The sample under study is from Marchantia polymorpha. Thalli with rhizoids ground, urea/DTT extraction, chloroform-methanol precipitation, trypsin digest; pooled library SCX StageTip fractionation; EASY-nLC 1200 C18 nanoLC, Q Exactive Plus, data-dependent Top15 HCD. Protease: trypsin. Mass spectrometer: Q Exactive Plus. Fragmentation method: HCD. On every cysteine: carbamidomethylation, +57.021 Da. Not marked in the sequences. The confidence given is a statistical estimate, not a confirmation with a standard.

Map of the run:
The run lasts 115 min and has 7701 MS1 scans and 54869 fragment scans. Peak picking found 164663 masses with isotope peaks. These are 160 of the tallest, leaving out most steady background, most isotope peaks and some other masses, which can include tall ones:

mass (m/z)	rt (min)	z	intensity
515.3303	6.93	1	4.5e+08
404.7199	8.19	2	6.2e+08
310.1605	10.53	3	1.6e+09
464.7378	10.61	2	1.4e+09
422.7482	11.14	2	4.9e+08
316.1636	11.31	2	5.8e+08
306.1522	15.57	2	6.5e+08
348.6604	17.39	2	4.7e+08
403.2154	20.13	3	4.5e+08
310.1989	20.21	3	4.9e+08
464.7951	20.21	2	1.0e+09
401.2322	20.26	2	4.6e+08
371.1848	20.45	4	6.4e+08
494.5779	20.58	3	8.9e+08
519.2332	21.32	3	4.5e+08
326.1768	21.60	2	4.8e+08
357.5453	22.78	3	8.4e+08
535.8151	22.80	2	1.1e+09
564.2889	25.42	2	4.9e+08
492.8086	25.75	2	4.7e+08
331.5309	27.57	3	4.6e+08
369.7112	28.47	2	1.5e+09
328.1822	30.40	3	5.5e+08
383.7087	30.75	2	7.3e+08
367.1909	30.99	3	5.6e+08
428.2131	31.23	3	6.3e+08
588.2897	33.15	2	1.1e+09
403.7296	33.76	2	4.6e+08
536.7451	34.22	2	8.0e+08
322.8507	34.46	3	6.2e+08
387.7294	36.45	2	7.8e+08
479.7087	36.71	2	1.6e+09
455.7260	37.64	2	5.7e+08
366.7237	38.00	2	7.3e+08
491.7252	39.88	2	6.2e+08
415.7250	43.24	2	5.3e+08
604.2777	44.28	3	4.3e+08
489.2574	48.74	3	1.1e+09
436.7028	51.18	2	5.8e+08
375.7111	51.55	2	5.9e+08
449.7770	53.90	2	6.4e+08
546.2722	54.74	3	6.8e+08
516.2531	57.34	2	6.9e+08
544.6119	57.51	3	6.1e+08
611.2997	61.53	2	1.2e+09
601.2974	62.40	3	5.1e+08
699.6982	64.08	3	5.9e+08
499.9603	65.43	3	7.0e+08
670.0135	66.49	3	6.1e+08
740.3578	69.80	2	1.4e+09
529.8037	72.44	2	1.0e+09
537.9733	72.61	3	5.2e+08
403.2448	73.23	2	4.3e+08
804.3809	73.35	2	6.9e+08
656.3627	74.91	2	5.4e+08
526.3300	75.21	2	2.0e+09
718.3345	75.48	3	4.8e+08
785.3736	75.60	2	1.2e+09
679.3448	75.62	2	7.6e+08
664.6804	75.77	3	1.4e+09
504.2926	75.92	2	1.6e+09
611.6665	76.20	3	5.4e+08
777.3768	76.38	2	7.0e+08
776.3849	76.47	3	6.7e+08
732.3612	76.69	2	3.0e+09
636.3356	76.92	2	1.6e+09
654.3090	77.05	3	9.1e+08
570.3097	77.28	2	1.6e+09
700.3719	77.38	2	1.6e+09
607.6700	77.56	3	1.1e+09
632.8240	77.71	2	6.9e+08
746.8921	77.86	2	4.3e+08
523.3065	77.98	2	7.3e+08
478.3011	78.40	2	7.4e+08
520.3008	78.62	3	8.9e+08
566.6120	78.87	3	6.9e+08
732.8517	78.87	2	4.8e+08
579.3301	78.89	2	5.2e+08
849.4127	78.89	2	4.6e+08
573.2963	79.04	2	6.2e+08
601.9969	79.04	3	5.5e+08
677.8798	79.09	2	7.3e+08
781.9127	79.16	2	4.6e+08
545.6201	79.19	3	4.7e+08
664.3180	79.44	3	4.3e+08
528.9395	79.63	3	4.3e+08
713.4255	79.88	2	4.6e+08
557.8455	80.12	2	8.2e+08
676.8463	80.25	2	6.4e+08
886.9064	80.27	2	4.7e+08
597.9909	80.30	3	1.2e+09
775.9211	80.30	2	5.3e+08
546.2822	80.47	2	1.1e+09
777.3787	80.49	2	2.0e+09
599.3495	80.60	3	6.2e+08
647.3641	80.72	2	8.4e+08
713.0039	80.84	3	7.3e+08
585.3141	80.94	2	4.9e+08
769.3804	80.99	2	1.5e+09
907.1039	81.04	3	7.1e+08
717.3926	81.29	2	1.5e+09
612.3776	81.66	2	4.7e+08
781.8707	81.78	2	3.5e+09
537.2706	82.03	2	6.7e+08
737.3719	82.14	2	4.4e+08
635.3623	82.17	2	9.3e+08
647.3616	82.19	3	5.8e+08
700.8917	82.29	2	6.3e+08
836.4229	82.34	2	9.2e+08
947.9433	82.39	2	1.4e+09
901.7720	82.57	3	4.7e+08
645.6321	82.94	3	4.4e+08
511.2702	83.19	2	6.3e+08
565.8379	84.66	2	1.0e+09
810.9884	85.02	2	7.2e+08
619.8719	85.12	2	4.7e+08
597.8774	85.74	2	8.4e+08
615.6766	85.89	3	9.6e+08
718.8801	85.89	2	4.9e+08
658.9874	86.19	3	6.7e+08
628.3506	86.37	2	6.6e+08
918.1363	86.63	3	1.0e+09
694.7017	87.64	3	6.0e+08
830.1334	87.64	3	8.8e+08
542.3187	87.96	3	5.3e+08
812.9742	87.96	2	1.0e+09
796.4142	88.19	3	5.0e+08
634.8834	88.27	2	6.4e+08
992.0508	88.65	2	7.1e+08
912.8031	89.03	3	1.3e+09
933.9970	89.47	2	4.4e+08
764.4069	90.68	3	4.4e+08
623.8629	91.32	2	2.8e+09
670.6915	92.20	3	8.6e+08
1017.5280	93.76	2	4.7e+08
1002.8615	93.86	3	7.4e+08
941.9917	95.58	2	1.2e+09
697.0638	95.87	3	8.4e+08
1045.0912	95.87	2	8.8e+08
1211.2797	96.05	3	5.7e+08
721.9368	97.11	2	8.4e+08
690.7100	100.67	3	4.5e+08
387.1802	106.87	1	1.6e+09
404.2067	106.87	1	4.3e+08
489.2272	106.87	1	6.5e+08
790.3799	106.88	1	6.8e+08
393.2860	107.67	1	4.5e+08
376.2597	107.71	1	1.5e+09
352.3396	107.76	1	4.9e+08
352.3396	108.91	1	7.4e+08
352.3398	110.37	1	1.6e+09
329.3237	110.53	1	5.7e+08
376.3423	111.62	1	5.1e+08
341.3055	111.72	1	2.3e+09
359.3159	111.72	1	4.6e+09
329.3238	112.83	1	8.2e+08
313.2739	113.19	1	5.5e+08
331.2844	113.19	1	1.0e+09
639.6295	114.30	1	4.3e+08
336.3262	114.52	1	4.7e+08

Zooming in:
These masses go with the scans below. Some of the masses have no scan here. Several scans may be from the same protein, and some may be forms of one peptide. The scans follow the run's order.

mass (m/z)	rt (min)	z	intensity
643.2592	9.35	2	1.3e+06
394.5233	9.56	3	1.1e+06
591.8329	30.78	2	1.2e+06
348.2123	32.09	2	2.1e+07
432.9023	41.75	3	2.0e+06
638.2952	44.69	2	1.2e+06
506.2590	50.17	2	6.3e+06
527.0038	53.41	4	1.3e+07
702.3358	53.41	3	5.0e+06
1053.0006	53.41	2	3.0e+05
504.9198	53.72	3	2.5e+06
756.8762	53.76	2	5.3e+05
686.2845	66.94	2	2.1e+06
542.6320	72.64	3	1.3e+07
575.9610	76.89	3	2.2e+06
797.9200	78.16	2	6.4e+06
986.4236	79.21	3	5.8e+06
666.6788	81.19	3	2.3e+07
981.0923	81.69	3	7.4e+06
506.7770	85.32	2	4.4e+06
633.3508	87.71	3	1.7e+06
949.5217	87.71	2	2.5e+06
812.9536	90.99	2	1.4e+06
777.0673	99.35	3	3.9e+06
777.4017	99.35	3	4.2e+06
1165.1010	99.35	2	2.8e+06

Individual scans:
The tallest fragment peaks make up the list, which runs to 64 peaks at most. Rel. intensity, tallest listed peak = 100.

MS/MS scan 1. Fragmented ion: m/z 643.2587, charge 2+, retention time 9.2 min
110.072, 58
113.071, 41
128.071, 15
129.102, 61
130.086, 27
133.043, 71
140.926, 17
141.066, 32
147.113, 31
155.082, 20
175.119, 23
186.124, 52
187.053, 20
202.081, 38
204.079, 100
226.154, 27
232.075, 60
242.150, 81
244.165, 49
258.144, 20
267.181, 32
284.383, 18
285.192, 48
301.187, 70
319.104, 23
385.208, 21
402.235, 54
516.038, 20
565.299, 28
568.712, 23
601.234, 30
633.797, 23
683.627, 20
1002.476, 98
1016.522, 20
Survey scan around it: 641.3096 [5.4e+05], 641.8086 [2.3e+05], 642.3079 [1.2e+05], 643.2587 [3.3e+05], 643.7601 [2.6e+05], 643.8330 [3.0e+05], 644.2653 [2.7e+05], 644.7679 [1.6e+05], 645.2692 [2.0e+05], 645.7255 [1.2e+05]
Labelled peaks: nothing assigned
What it could be: unassigned

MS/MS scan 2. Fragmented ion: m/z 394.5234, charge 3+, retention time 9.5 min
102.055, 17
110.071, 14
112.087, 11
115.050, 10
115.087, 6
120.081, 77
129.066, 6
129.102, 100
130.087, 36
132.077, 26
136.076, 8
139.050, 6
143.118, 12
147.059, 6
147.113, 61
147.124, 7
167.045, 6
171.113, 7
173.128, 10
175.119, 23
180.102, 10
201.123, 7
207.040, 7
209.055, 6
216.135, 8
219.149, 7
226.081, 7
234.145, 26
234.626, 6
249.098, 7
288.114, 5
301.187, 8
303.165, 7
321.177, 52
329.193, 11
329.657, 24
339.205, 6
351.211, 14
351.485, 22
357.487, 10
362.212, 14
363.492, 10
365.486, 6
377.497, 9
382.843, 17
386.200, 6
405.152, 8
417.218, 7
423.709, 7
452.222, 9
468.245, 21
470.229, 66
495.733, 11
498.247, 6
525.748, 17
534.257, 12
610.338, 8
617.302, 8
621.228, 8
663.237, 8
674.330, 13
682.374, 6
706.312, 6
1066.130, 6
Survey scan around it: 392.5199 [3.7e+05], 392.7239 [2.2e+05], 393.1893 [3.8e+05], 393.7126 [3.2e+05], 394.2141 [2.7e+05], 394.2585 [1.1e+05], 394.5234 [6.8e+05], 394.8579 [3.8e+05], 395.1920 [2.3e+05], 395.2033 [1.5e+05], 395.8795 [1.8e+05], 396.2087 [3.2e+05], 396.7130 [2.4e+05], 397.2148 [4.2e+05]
Labelled peaks:
- immonium E, 102.055
- immonium R-NH3, 112.087
- immonium F, 120.081
- y1-H2O, 129.102
- y1-NH3, 130.087
- y1, 147.113
- y2-H2O, 216.135
- b2-NH3, 226.081
- y2, 234.145
- y4++, 234.626
- y3-H2O, 303.165
- y3, 321.177
- y4, 468.245
- y8++, 470.229
- y9-NH3++, 525.748
- y9++, 534.257
What it could be:
#1 NQGREEFSSK - 99%

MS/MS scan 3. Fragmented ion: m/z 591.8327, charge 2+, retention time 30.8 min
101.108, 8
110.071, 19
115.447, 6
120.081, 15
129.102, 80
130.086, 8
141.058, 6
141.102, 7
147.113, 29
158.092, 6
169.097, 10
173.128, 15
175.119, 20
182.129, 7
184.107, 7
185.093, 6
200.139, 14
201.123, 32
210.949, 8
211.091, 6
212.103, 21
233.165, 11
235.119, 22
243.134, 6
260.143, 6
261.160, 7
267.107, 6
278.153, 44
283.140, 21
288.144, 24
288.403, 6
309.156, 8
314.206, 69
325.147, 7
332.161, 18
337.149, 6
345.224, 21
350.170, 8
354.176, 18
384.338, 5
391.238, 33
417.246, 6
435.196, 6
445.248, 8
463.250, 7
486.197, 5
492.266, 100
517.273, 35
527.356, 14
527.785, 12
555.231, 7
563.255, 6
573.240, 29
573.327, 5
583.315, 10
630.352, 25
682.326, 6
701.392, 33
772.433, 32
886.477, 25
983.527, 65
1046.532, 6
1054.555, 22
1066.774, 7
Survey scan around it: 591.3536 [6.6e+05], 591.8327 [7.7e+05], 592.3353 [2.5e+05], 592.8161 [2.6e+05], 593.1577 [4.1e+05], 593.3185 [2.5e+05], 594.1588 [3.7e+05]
Labelled peaks:
- a1, 101.108
- y1-NH3, 158.092
- y1, 175.119
- b2-H2O, 182.129
- b2, 200.139
- int APN, 283.140
- y3, 345.224
- int APNA, 354.176
- y10++, 492.266
- y5, 517.273
- y11++, 527.785
- parent-NH3++, 583.315
- y6, 630.352
- y7, 701.392
- y8, 772.433
- y9, 886.477
- y10, 983.527
- y11, 1054.555
What it could be:
#1 KAPNAALGDAVR - 99%

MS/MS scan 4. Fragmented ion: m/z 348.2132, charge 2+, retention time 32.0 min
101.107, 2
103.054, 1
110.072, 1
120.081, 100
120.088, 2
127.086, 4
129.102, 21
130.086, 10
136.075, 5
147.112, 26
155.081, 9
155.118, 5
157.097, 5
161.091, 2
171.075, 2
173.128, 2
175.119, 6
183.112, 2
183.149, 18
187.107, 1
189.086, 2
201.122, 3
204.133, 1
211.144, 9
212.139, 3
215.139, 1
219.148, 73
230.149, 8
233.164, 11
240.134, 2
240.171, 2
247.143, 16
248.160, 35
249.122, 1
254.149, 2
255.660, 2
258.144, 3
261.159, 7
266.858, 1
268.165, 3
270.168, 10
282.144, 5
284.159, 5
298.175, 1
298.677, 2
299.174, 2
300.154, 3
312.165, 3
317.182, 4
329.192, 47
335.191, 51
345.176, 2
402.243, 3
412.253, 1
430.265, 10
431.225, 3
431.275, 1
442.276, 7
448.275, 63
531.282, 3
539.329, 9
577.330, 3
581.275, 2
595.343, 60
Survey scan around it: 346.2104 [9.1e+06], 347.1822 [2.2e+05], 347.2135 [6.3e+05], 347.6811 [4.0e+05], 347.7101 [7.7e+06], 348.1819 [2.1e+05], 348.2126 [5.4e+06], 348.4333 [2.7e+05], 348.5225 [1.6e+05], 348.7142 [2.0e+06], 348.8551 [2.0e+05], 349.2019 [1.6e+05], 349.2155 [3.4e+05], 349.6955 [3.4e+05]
Labelled peaks:
- a2, 129.102
- b2, 157.097
- y1, 175.119
- b3, 254.149
- y5++, 270.168
- y6++, 298.677
- y3-NH3, 312.165
- y3, 329.192
- y4, 442.276
- y5, 539.329
What it could be:
#1 VGPLPGR - 95%

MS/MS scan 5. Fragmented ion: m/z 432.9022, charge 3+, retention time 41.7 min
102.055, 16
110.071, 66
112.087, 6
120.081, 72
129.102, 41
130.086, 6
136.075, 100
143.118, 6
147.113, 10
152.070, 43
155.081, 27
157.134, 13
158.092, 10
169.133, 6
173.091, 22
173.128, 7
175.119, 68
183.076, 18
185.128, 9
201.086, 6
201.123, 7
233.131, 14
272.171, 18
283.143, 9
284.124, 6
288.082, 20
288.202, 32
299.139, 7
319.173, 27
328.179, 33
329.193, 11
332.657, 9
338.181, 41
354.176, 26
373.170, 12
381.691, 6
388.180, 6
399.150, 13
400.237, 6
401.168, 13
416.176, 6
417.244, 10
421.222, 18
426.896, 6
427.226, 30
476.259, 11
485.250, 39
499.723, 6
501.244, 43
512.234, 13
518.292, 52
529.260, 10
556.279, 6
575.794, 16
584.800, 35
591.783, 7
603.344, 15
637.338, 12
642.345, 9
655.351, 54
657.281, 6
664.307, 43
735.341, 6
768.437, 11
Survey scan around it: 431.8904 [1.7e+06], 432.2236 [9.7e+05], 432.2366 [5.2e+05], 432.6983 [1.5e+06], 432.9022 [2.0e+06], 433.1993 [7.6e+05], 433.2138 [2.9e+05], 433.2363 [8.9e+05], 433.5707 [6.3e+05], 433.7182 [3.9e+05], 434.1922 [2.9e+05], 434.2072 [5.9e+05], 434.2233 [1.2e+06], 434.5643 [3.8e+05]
Labelled peaks:
- immonium E, 102.055
- immonium H, 110.071
- immonium R-NH3, 112.087
- y1-NH3, 158.092
- y1, 175.119
- b3-H2O, 283.143
- b3-NH3, 284.124
- int GDD, 288.082
- y2, 288.202
- y5-H2O++, 319.173
- y5++, 328.179
- b7-NH3++, 381.691
- a4, 388.180
- b4-NH3, 399.150
- int GDDL, 401.168
- b4, 416.176
- y3, 417.244
- parent-H2O+++, 426.896
- parent-NH3+++, 427.226
- b5-NH3, 512.234
- y4, 518.292
- b5, 529.260
- y10-H2O++, 575.794
- y10++, 584.800
- y5-H2O, 637.338
- b6, 642.345
- y5, 655.351
- y6, 768.437
What it could be:
#1 KGDDLIHTELR - 99%

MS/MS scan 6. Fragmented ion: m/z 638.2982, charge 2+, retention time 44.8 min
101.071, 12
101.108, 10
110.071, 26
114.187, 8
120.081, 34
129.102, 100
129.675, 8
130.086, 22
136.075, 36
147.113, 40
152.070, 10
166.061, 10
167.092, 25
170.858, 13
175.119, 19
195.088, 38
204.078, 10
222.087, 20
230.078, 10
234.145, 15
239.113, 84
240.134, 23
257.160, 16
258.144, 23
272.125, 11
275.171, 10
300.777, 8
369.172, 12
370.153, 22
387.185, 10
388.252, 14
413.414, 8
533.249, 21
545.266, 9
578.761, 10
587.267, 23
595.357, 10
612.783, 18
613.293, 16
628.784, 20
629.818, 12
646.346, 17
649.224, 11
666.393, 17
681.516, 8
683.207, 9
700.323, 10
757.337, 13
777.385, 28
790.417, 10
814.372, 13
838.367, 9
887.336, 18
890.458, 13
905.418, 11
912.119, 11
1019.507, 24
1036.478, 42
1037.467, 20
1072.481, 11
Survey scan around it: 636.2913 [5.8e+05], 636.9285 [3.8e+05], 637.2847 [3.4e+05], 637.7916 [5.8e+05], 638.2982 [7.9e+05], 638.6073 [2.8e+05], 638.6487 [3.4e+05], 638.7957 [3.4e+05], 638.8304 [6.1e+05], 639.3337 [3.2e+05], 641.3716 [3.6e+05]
Labelled peaks: nothing assigned
What it could be: unidentified

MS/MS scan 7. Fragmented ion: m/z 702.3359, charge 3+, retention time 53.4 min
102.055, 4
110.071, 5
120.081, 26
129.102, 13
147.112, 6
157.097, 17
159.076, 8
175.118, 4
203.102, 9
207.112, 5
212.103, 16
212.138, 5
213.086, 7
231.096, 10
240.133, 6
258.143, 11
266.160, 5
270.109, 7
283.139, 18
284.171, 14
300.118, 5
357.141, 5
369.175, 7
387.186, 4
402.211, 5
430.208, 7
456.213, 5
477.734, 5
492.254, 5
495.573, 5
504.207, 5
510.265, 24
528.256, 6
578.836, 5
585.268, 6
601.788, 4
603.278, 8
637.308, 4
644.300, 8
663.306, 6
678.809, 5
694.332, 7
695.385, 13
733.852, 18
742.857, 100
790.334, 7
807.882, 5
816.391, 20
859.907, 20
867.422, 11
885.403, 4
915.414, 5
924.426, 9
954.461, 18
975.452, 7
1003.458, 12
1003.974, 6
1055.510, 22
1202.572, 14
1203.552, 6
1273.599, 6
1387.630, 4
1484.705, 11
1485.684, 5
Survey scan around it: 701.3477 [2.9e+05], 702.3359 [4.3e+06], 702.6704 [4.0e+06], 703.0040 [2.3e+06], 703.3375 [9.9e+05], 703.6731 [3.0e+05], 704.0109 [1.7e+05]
Labelled peaks:
- immonium E, 102.055
- immonium H, 110.071
- immonium F, 120.081
- a2, 129.102
- y1, 147.112
- b2, 157.097
- int GT, 159.076
- int TE-CO, 203.102
- y3++, 207.112
- int PN, 212.103
- int TE-H2O, 213.086
- int TE, 231.096
- b3-H2O, 240.133
- b3, 258.143
- y2-H2O, 266.160
- int PNA, 283.139
- y2, 284.171
- b4-H2O, 369.175
- b4, 387.186
- int FPNA, 430.208
- y9++, 477.734
- y4-H2O, 492.254
- y4, 510.265
- y10++, 528.256
- y11++, 601.788
- b6-H2O, 603.278
- y12++, 637.308
- y13++, 694.332
- y6, 695.385
- y14-H2O++, 733.852
- y14++, 742.857
- y15-NH3++, 807.882
- y15++, 816.391
- y16++, 859.907
- y8, 867.422
- b9-H2O, 885.403
- y17-H2O++, 915.414
- y17++, 924.426
- y9, 954.461
- y19++, 1003.458
- y10, 1055.510
- y11, 1202.572
- y12, 1273.599
- y14, 1484.705
What it could be:
#1 VGTESFPNAFTSGDGKPEHK - 99%

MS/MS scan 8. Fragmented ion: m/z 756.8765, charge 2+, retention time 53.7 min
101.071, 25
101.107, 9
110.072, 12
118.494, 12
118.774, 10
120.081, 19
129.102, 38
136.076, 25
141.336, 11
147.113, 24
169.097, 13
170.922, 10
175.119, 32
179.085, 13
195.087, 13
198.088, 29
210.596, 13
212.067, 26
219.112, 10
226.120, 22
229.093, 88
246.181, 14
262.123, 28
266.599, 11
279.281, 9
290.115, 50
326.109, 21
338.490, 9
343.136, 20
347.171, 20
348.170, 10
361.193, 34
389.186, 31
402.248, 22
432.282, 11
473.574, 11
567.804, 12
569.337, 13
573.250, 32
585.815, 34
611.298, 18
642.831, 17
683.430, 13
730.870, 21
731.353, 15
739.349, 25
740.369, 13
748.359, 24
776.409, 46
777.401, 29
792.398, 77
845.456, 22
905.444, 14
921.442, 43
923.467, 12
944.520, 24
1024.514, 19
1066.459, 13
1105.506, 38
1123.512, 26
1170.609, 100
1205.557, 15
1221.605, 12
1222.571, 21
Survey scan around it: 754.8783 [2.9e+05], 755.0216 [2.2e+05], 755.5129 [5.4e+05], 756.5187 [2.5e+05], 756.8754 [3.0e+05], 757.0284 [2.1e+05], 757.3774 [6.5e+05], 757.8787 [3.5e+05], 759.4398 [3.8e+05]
Labelled peaks:
- immonium K, 101.107
- immonium H, 110.072
- immonium F, 120.081
- y1-H2O, 129.102
- y1, 147.113
- b2-NH3, 212.067
- b2, 229.093
- y2, 246.181
- b3-NH3, 326.109
- b3, 343.136
- y4, 432.282
- y5, 569.337
- y10++, 585.815
- y11++, 642.831
- parent-NH3++, 748.359
- y7, 845.456
- y8, 944.520
- y10, 1170.609
What it could be:
#1 NNNPEVEFHSVVK - 99%

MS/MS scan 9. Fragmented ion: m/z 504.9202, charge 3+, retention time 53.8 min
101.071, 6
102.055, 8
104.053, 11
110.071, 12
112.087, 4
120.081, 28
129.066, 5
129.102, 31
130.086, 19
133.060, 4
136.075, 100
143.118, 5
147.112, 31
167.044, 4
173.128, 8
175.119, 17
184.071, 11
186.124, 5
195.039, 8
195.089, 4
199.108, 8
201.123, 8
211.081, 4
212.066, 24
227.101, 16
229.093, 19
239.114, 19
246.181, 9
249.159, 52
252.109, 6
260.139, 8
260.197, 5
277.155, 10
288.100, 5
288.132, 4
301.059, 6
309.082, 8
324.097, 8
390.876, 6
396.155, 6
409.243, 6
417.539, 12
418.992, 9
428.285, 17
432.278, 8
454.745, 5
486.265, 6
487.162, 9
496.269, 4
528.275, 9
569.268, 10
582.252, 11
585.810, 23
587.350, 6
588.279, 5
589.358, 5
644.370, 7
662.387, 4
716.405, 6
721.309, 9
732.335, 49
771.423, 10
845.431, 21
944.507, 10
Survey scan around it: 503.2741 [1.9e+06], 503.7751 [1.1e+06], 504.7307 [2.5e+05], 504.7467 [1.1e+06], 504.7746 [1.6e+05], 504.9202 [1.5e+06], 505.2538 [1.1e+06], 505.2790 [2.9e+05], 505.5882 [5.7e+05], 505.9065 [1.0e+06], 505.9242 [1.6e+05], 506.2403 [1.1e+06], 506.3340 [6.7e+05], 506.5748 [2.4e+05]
The same neutral mass as scan 8, in a different charge state and at about the same time. The peaks in common include that scan's b2, y1, y2, y4 and y10++.
Labelled peaks:
- immonium E, 102.055
- immonium H, 110.071
- immonium F, 120.081
- y1-H2O, 129.102
- y1-NH3, 130.086
- y1, 147.112
- y3++, 173.128
- b2-H2O, 211.081
- b2-NH3, 212.066
- b2, 229.093
- y2, 246.181
- y10+++, 390.876
- y4, 432.278
- y9-H2O++, 528.275
- y10++, 585.810
- y6, 716.405
What it could be:
#1 NNNPEVEFHSVVK - 99%

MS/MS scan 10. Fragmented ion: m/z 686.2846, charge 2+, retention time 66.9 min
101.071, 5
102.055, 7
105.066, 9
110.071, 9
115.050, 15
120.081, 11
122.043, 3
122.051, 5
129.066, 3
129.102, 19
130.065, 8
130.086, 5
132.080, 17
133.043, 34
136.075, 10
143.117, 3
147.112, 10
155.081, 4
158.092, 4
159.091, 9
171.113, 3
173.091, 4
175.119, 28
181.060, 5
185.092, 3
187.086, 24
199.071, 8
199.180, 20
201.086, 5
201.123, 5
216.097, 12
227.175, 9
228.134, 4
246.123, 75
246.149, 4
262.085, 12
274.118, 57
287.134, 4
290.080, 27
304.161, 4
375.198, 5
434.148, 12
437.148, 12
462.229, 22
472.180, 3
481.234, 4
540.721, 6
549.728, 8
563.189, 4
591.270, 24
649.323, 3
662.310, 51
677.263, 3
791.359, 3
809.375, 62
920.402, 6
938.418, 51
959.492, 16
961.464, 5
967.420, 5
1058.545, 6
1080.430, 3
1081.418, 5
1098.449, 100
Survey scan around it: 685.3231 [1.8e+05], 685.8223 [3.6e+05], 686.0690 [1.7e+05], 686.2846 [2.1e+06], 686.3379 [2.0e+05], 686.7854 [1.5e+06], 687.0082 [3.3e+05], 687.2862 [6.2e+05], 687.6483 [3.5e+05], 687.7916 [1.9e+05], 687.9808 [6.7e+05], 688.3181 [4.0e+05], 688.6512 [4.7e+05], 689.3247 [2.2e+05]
Labelled peaks:
- immonium E, 102.055
- immonium F, 120.081
- immonium C(cam), 133.043
- y1-NH3, 158.092
- immonium W, 159.091
- int AE-CO, 173.091
- y1, 175.119
- int AE, 201.086
- a2, 246.123
- int CE-CO, 262.085
- b2, 274.118
- y2-NH3, 287.134
- int CE, 290.080
- y2, 304.161
- y3, 375.198
- b3, 434.148
- int CEF, 437.148
- y4, 462.229
- y9-H2O++, 540.721
- y9++, 549.728
- b4, 563.189
- y5, 591.270
- y6, 662.310
- y7-H2O, 791.359
- y7, 809.375
- y8-H2O, 920.402
- y8, 938.418
- y9-H2O, 1080.430
- y9-NH3, 1081.418
- y9, 1098.449
What it could be:
#1 SWCEFAESAER - 99%

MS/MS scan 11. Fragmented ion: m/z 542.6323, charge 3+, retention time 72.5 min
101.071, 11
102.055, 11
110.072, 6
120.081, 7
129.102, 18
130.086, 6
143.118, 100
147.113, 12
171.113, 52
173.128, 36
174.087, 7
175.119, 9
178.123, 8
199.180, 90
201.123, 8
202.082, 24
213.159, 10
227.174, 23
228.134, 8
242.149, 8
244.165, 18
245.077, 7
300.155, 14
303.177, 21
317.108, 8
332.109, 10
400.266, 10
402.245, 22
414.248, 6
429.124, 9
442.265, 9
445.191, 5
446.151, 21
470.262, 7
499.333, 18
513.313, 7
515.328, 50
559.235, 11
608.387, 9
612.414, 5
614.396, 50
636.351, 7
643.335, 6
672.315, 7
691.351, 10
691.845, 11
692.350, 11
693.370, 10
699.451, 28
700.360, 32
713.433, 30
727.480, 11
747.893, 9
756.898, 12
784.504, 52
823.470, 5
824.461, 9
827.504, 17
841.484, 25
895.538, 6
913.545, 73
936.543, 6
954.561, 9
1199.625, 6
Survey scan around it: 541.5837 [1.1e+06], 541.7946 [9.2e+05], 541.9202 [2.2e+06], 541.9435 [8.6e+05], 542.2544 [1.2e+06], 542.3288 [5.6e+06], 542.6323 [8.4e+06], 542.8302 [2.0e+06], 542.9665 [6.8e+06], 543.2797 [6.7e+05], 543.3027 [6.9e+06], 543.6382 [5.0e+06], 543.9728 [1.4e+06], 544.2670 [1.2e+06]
Labelled peaks: nothing assigned
What it could be: unknown

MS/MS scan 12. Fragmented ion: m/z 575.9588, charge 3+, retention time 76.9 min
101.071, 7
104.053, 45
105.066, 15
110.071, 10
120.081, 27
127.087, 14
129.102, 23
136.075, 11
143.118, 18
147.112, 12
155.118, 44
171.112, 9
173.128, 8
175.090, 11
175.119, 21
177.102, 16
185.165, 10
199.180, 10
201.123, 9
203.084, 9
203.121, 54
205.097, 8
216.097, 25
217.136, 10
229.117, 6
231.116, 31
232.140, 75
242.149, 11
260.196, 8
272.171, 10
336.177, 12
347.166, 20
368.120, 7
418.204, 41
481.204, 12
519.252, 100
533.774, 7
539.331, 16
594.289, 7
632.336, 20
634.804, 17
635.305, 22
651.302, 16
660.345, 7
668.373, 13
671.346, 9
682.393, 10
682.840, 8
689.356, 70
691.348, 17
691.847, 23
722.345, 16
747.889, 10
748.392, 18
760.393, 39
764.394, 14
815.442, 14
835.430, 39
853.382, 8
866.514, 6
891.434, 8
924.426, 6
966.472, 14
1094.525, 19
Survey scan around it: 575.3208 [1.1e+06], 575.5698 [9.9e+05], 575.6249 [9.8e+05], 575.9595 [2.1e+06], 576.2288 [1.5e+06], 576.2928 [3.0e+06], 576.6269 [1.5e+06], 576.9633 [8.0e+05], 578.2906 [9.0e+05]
Labelled peaks: nothing assigned
What it could be: no reliable match

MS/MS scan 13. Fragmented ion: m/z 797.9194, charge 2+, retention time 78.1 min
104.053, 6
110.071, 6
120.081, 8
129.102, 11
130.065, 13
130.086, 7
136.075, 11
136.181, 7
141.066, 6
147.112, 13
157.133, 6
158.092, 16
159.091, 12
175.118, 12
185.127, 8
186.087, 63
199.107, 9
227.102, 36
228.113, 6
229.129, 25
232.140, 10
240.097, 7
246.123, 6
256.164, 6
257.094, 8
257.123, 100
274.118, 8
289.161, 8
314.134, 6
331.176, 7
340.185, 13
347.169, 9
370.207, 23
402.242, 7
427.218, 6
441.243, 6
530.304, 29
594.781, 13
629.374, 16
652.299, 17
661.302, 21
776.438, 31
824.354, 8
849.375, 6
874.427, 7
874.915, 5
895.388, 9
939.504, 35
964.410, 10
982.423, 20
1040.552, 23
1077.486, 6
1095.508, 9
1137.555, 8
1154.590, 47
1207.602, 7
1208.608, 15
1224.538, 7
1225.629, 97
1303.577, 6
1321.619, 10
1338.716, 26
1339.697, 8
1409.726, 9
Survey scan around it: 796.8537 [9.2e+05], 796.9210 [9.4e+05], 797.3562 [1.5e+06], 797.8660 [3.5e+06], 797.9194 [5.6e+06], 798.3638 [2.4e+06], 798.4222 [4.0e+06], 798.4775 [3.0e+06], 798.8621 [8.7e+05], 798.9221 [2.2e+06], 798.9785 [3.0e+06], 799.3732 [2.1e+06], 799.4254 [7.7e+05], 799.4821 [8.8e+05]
Labelled peaks:
- immonium F, 120.081
- immonium Y, 136.075
- int AI-CO, 157.133
- a2, 158.092
- y1, 175.118
- int AI, 185.127
- b2, 186.087
- a3, 229.129
- b3-NH3, 240.097
- int AAI, 256.164
- b3, 257.123
- y2, 289.161
- b4, 370.207
- y3, 402.242
- b5, 441.243
- y5, 530.304
- y6, 629.374
- y7, 776.438
- y8, 939.504
- y9, 1040.552
- y10-NH3, 1137.555
- y10, 1154.590
- y11-NH3, 1208.608
- y11, 1225.629
- y12, 1338.716
What it could be:
#1 NAAIANTYFVGAINR - 99%

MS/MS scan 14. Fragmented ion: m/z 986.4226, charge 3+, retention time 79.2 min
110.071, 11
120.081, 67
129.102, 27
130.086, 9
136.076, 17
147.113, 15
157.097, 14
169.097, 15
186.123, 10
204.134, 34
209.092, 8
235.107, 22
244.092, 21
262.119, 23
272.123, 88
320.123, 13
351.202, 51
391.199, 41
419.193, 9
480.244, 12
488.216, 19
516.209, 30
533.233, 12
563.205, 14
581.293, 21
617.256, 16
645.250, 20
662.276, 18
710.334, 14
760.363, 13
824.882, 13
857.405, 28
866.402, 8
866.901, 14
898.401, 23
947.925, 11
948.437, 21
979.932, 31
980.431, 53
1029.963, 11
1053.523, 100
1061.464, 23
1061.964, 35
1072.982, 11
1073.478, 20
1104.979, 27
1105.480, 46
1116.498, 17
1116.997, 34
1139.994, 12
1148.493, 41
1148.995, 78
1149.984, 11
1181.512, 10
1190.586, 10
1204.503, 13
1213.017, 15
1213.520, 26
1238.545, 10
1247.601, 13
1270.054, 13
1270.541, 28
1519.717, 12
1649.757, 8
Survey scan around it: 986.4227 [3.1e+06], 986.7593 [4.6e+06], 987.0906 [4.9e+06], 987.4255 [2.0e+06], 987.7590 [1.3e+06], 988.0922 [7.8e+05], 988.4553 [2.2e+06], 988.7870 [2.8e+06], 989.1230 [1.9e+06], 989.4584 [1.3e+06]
Labelled peaks:
- immonium H, 110.071
- immonium F, 120.081
- a2, 129.102
- y1-NH3, 130.086
- immonium Y, 136.076
- y1, 147.113
- b2, 157.097
- y2-H2O, 186.123
- y2, 204.134
- int NE, 244.092
- int FN, 262.119
- b3, 272.123
- int GDF, 320.123
- y3, 351.202
- a4, 391.199
- b4, 419.193
- y4, 480.244
- b5-NH3, 516.209
- b5, 533.233
- y5, 581.293
- b6-NH3, 645.250
- b6, 662.276
- y6, 710.334
- y14++, 760.363
- y15++, 824.882
- y7, 857.405
- y16-CH4SO++, 866.402
- y16-CH4SO++ M+1, 866.901
- y16++, 898.401
- y17++, 979.932
- y17++ M+1, 980.431
- y9, 1053.523
- y18++, 1061.464
- y18++ M+1, 1061.964
- y19-CH4SO++, 1072.982
- y19-CH4SO++ M+1, 1073.478
- y19++, 1104.979
- y19++ M+1, 1105.480
- y20-CH4SO++, 1116.498
- y20-CH4SO++ M+1, 1116.997
- y20++, 1148.493
- y20++ M+1, 1148.995
- y10, 1190.586
- y21-NH3++, 1204.503
- y21++, 1213.017
- y21++ M+1, 1213.520
- y11, 1247.601
- y14, 1519.717
What it could be:
#1 VGDFNESSYYM(ox)EGNTGHPVFETEFGK - 99%

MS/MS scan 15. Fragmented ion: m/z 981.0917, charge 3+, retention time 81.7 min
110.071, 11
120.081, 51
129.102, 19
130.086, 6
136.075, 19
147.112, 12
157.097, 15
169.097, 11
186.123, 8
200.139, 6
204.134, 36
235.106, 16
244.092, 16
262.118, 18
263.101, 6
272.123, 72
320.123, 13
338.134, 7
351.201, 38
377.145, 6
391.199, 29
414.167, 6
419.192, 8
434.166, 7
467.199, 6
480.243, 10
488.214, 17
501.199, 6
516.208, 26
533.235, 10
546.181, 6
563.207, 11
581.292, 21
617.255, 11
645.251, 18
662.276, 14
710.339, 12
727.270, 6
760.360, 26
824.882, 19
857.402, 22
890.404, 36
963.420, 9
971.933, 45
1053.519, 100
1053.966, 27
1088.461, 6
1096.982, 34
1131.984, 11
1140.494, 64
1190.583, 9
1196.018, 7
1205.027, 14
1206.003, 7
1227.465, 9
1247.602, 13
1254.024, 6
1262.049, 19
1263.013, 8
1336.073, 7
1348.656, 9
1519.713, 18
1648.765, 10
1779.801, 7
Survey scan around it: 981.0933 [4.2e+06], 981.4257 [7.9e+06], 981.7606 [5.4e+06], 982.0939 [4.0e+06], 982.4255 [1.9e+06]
Against scan 14, this peptide measures about 15.99 Da lighter. Recurring here: that scan's y6, y7, y9, y10, y11, y14, y14++ and y15++. Shifted by that mass, divided by the ion's charge: scan 14's y16++ to 890.404, y17++ to 971.933, y19++ to 1096.982, y20++ to 1140.494, y21++ to 1205.027.
Labelled peaks:
- immonium H, 110.071
- immonium F, 120.081
- a2, 129.102
- y1-NH3, 130.086
- immonium Y, 136.075
- y1, 147.112
- b2, 157.097
- y2-H2O, 186.123
- y2, 204.134
- int DF-CO, 235.106
- int NE, 244.092
- int FN, 262.118
- int DF, 263.101
- b3, 272.123
- int GDF, 320.123
- int SSY, 338.134
- y3, 351.201
- int DFN, 377.145
- a4, 391.199
- int SYY, 414.167
- b4, 419.192
- int GDFN, 434.166
- y4, 480.243
- int SSYY, 501.199
- b5-NH3, 516.208
- b5, 533.235
- y5, 581.292
- b6-NH3, 645.251
- b6, 662.276
- y6, 710.339
- y14++, 760.360
- y15++, 824.882
- y7, 857.402
- y16++, 890.404
- y17-NH3++, 963.420
- y17++, 971.933
- y9, 1053.519
- y19-NH3++, 1088.461
- y19++, 1096.982
- y20-NH3++, 1131.984
- y20++, 1140.494
- y10, 1190.583
- y21-H2O++, 1196.018
- y21++, 1205.027
- y11, 1247.602
- y22++, 1262.049
- y12, 1348.656
- y14, 1519.713
- y15, 1648.765
- y16, 1779.801
What it could be:
#1 VGDFNESSYYMEGNTGHPVFETEFGK - 99%

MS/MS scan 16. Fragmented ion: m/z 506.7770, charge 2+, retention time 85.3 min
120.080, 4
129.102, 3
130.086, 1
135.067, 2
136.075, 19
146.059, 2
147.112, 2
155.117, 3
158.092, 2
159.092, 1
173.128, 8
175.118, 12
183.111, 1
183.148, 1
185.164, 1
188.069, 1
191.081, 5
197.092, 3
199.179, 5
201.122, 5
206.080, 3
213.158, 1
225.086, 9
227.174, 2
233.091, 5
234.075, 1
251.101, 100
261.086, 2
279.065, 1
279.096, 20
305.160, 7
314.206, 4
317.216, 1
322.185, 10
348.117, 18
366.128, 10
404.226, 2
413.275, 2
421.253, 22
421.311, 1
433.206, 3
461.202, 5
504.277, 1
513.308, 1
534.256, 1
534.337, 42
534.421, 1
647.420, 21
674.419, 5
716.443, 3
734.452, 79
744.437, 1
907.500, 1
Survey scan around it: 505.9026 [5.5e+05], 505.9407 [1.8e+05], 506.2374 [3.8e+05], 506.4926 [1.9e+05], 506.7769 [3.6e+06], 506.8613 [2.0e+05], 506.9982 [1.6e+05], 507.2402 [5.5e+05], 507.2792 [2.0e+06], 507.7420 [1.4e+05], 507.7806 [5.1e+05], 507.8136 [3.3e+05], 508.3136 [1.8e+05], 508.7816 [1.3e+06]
Labelled peaks:
- immonium F, 120.080
- immonium Y, 136.075
- y1-NH3, 158.092
- int SL-CO, 173.128
- y1, 175.118
- int SL-H2O, 183.111
- int LV-CO, 185.164
- int LL-CO, 199.179
- int SL, 201.122
- int LV, 213.158
- int LL, 227.174
- a2, 251.101
- b2-H2O, 261.086
- b2, 279.096
- y2-NH3, 305.160
- int SLL, 314.206
- y2, 322.185
- b3-H2O, 348.117
- b3, 366.128
- y3-NH3, 404.226
- int SLLV, 413.275
- y3, 421.253
- b4-H2O, 461.202
- y4, 534.337
- y5, 647.420
- y6-H2O, 716.443
- y6, 734.452
What it could be:
#1 DYSLLVFR - 99%

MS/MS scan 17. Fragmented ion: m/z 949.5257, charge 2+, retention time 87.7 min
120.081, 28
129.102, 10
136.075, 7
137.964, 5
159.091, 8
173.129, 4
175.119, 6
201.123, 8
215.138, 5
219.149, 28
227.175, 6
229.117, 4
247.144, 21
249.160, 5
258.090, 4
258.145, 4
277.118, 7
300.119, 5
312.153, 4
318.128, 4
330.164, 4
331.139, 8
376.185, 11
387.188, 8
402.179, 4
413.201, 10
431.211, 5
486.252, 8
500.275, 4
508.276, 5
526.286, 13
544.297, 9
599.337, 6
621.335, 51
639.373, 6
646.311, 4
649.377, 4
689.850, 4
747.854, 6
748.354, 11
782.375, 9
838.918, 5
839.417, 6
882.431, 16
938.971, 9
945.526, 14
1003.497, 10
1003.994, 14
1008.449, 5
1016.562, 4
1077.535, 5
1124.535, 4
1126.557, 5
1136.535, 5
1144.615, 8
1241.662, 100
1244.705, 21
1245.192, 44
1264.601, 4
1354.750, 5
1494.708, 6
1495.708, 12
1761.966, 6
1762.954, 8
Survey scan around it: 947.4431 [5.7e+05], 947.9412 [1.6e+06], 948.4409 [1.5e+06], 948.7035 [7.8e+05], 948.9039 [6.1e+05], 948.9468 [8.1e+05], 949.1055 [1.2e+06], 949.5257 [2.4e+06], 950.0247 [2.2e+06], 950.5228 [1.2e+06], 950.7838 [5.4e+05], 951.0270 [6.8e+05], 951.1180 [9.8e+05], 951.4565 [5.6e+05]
Labelled peaks:
- immonium F, 120.081
- y1, 175.119
- b2, 227.175
- int SET-H2O, 300.119
- int LSE-H2O, 312.153
- int SET, 318.128
- int LSE, 330.164
- int LSET, 431.211
- b5-H2O, 526.286
- b5, 544.297
- y10++, 621.335
- b6-H2O, 639.373
- y9, 1144.615
- y10, 1241.662
- y11, 1354.750
What it could be:
#1 LLSETLPPQLFQEVQR - 90%

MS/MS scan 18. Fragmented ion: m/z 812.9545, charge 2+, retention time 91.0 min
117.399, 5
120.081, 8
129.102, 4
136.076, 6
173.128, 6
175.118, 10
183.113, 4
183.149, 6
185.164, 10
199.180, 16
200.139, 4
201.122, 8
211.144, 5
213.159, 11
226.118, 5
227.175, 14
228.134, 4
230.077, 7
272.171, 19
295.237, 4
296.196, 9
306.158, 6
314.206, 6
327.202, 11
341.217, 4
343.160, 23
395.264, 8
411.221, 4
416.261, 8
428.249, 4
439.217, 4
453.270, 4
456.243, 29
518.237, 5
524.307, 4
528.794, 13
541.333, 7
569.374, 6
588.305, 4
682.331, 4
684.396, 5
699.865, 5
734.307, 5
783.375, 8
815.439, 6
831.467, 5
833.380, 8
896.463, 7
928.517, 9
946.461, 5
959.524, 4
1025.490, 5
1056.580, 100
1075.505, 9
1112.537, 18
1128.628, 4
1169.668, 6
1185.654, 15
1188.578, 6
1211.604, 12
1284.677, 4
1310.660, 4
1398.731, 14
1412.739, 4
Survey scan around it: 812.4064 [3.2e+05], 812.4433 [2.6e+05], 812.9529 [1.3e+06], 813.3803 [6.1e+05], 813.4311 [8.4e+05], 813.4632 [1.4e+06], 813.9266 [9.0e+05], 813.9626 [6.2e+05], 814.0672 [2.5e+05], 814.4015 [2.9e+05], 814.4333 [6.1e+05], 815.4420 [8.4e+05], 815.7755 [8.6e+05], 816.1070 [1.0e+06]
Labelled peaks:
- immonium F, 120.081
- y1, 175.118
- int LP-CO, 183.149
- a2, 199.180
- int LN-CO, 200.139
- int LP, 211.144
- int PQ, 226.118
- b2, 227.175
- int LN, 228.134
- int ND, 230.077
- y2, 272.171
- b3, 341.217
- int LND, 343.160
- int IAIP, 395.264
- a4, 428.249
- b4-NH3, 439.217
- b4, 456.243
- y9++, 528.794
- y5, 569.374
- y6, 684.396
- y12++, 699.865
- y7, 831.467
- y8, 959.524
- y9, 1056.580
- y10, 1169.668
- y12, 1398.731
What it could be:
#1 ILNDLPQFDIAIPR - 99%

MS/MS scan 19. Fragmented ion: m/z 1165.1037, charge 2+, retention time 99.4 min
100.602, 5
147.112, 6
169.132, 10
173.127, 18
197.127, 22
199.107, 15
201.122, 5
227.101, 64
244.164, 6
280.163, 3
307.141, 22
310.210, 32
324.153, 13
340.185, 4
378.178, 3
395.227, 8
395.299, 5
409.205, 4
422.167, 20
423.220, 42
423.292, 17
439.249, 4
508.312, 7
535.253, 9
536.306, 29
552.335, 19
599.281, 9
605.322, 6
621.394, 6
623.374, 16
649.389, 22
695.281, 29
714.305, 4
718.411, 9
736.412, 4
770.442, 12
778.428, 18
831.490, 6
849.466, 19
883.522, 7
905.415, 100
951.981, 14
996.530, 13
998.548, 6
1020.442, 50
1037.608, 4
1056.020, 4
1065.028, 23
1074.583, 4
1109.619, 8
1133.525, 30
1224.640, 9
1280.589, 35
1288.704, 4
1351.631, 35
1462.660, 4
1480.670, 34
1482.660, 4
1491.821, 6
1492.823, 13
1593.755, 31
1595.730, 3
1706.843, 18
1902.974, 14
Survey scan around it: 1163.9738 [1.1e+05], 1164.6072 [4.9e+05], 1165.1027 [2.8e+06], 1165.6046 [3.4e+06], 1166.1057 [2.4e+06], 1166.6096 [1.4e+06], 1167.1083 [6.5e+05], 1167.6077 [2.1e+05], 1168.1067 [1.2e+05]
Labelled peaks:
- y1, 147.112
- int PV-CO, 169.132
- a2, 173.127
- int PV, 197.127
- int PE-CO, 199.107
- b2, 201.122
- int PE, 227.101
- b3-H2O, 280.163
- y2, 307.141
- int PVL, 310.210
- int PEP, 324.153
- int IPE, 340.185
- b4-H2O, 409.205
- y3, 422.167
- int PEPV, 423.220
- int PVLL, 423.292
- int EPVL, 439.249
- y4, 535.253
- int PEPVL, 536.306
- int PVLLE, 552.335
- int PICID, 599.281
- b6-H2O, 605.322
- int PVLLEA, 623.374
- int PEPVLL, 649.389
- y5, 695.281
- b7-H2O, 718.411
- b7, 736.412
- b8-H2O, 831.490
- y7, 905.415
- y16++, 951.981
- y8, 1020.442
- y18-H2O++, 1056.020
- y18++, 1065.028
- y9, 1133.525
- y10, 1280.589
- y11, 1351.631
- y12-H2O, 1462.660
- y12, 1480.670
- y13, 1593.755
- y14, 1706.843
- y16, 1902.974
What it could be:
#1 SIPEPVLLEAFIDPICIDCK - 90%

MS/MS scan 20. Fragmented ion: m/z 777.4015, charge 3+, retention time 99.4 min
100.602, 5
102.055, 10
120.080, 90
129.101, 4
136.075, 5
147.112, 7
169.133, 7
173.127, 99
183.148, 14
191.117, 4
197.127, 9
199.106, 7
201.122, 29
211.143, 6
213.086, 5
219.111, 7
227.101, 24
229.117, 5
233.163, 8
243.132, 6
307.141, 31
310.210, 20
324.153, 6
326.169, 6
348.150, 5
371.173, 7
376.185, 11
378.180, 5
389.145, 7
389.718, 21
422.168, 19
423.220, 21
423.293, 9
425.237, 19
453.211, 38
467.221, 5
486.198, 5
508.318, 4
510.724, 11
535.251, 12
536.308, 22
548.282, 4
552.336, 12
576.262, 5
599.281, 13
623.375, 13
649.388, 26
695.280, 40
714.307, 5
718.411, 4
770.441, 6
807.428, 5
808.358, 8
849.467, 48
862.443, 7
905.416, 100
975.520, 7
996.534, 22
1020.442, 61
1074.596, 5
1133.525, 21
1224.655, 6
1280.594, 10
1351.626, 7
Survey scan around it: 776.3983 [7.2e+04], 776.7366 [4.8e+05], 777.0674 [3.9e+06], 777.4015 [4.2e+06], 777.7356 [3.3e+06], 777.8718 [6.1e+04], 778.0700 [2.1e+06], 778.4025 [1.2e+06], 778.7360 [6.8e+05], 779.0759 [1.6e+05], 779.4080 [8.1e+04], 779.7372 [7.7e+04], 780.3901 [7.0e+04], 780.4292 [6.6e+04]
Labelled peaks:
- immonium E, 102.055
- immonium F, 120.080
- y1-H2O, 129.101
- y1, 147.112
- int PV-CO, 169.133
- a2, 173.127
- int IP-CO, 183.148
- int AF-CO, 191.117
- int PV, 197.127
- int PE-CO, 199.106
- b2, 201.122
- int IP, 211.143
- int DP, 213.086
- int AF, 219.111
- int PE, 227.101
- int ID, 229.117
- int LE, 243.132
- y2, 307.141
- int PVL, 310.210
- int PEP, 324.153
- int EPV, 326.169
- int PIC, 371.173
- int FID, 376.185
- int CID, 389.145
- y3, 422.168
- int PEPV, 423.220
- int PVLL, 423.293
- y7++, 453.211
- int DPIC, 486.198
- y8++, 510.724
- y4, 535.251
- int PEPVL, 536.308
- int PVLLE, 552.336
- int PICID, 599.281
- int PVLLEA, 623.375
- int PEPVLL, 649.388
- y5, 695.280
- b7-H2O, 718.411
- y6, 808.358
- y7, 905.416
- y8, 1020.442
- y9, 1133.525
- y10, 1280.594
- y11, 1351.626
What it could be:
#1 SIPEPVLLEAFIDPICIDCK isolated at M+1 - 99%

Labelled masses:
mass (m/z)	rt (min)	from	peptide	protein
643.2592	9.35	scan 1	no label	-
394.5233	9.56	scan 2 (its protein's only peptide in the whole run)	NQGREEFSSK	MYND-type domain-containing protein (A0A176WQ33) (rests on one peptide)
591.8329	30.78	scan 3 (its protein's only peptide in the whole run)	KAPNAALGDAVR	non-specific serine/threonine protein kinase (A0A2R6XFL7) (rests on one peptide)
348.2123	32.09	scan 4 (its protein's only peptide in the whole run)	VGPLPGR	Protein-ribulosamine 3-kinase, chloroplastic (A0AAF6B992) (rests on one peptide)
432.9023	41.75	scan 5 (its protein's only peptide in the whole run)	KGDDLIHTELR	C2H2-type domain-containing protein (A0A176VIP2) (rests on one peptide)
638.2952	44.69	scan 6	no label	-
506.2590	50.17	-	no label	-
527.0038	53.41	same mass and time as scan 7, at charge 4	VGTESFPNAFTSGDGKPEHK	Beta-ureidopropionase (A0AAF6AXN3)
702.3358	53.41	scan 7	VGTESFPNAFTSGDGKPEHK	Beta-ureidopropionase (A0AAF6AXN3)
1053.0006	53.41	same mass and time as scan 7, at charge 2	VGTESFPNAFTSGDGKPEHK	Beta-ureidopropionase (A0AAF6AXN3)
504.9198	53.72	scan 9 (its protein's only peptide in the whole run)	NNNPEVEFHSVVK	CobW C-terminal domain-containing protein (A0A176VBQ4) (rests on one peptide)
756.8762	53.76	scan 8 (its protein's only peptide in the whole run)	NNNPEVEFHSVVK	CobW C-terminal domain-containing protein (A0A176VBQ4) (rests on one peptide)
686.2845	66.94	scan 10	SWCEFAESAER	Beta-ureidopropionase (A0AAF6AXN3)
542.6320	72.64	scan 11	no label	-
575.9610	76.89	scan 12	no label	-
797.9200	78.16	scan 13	NAAIANTYFVGAINR	Beta-ureidopropionase (A0AAF6AXN3)
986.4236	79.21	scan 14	VGDFNESSYYM(ox)EGNTGHPVFETEFGK	Beta-ureidopropionase (A0AAF6AXN3)
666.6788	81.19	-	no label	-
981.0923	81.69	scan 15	VGDFNESSYYMEGNTGHPVFETEFGK	Beta-ureidopropionase (A0AAF6AXN3)
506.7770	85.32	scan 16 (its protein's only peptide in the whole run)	DYSLLVFR	Phthiocerol/phthiodiolone dimycocerosyl transferase C-terminal domain-containing protein (A0A176VBS7) (rests on one peptide)
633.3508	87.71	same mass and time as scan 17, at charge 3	LLSETLPPQLFQEVQR	Beta-ureidopropionase (A0AAF6AXN3)
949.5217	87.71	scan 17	LLSETLPPQLFQEVQR	Beta-ureidopropionase (A0AAF6AXN3)
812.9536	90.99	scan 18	ILNDLPQFDIAIPR	Thioredoxin-like fold domain-containing protein (A0A176WPY7)
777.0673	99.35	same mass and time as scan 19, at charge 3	SIPEPVLLEAFIDPICIDCK	Thioredoxin-like fold domain-containing protein (A0A176WPY7)
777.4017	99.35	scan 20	SIPEPVLLEAFIDPICIDCK isolated at M+1	Thioredoxin-like fold domain-containing protein (A0A176WPY7)
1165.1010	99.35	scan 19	SIPEPVLLEAFIDPICIDCK	Thioredoxin-like fold domain-containing protein (A0A176WPY7)

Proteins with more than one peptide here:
- Scans 7, 10, 13, 14, 15 and 17: 5 peptides of Beta-ureidopropionase (Mp_3g05330, A0AAF6AXN3). These scans cover residues 16-31, 141-151, 209-234 and 281-315 of its 403 residues.
- Scans 18, 19 and 20: 2 peptides of Thioredoxin-like fold domain-containing protein (AXG93_4461s1480, A0A176WPY7). These scans cover residues 520-533 and 630-649 of its 816 residues.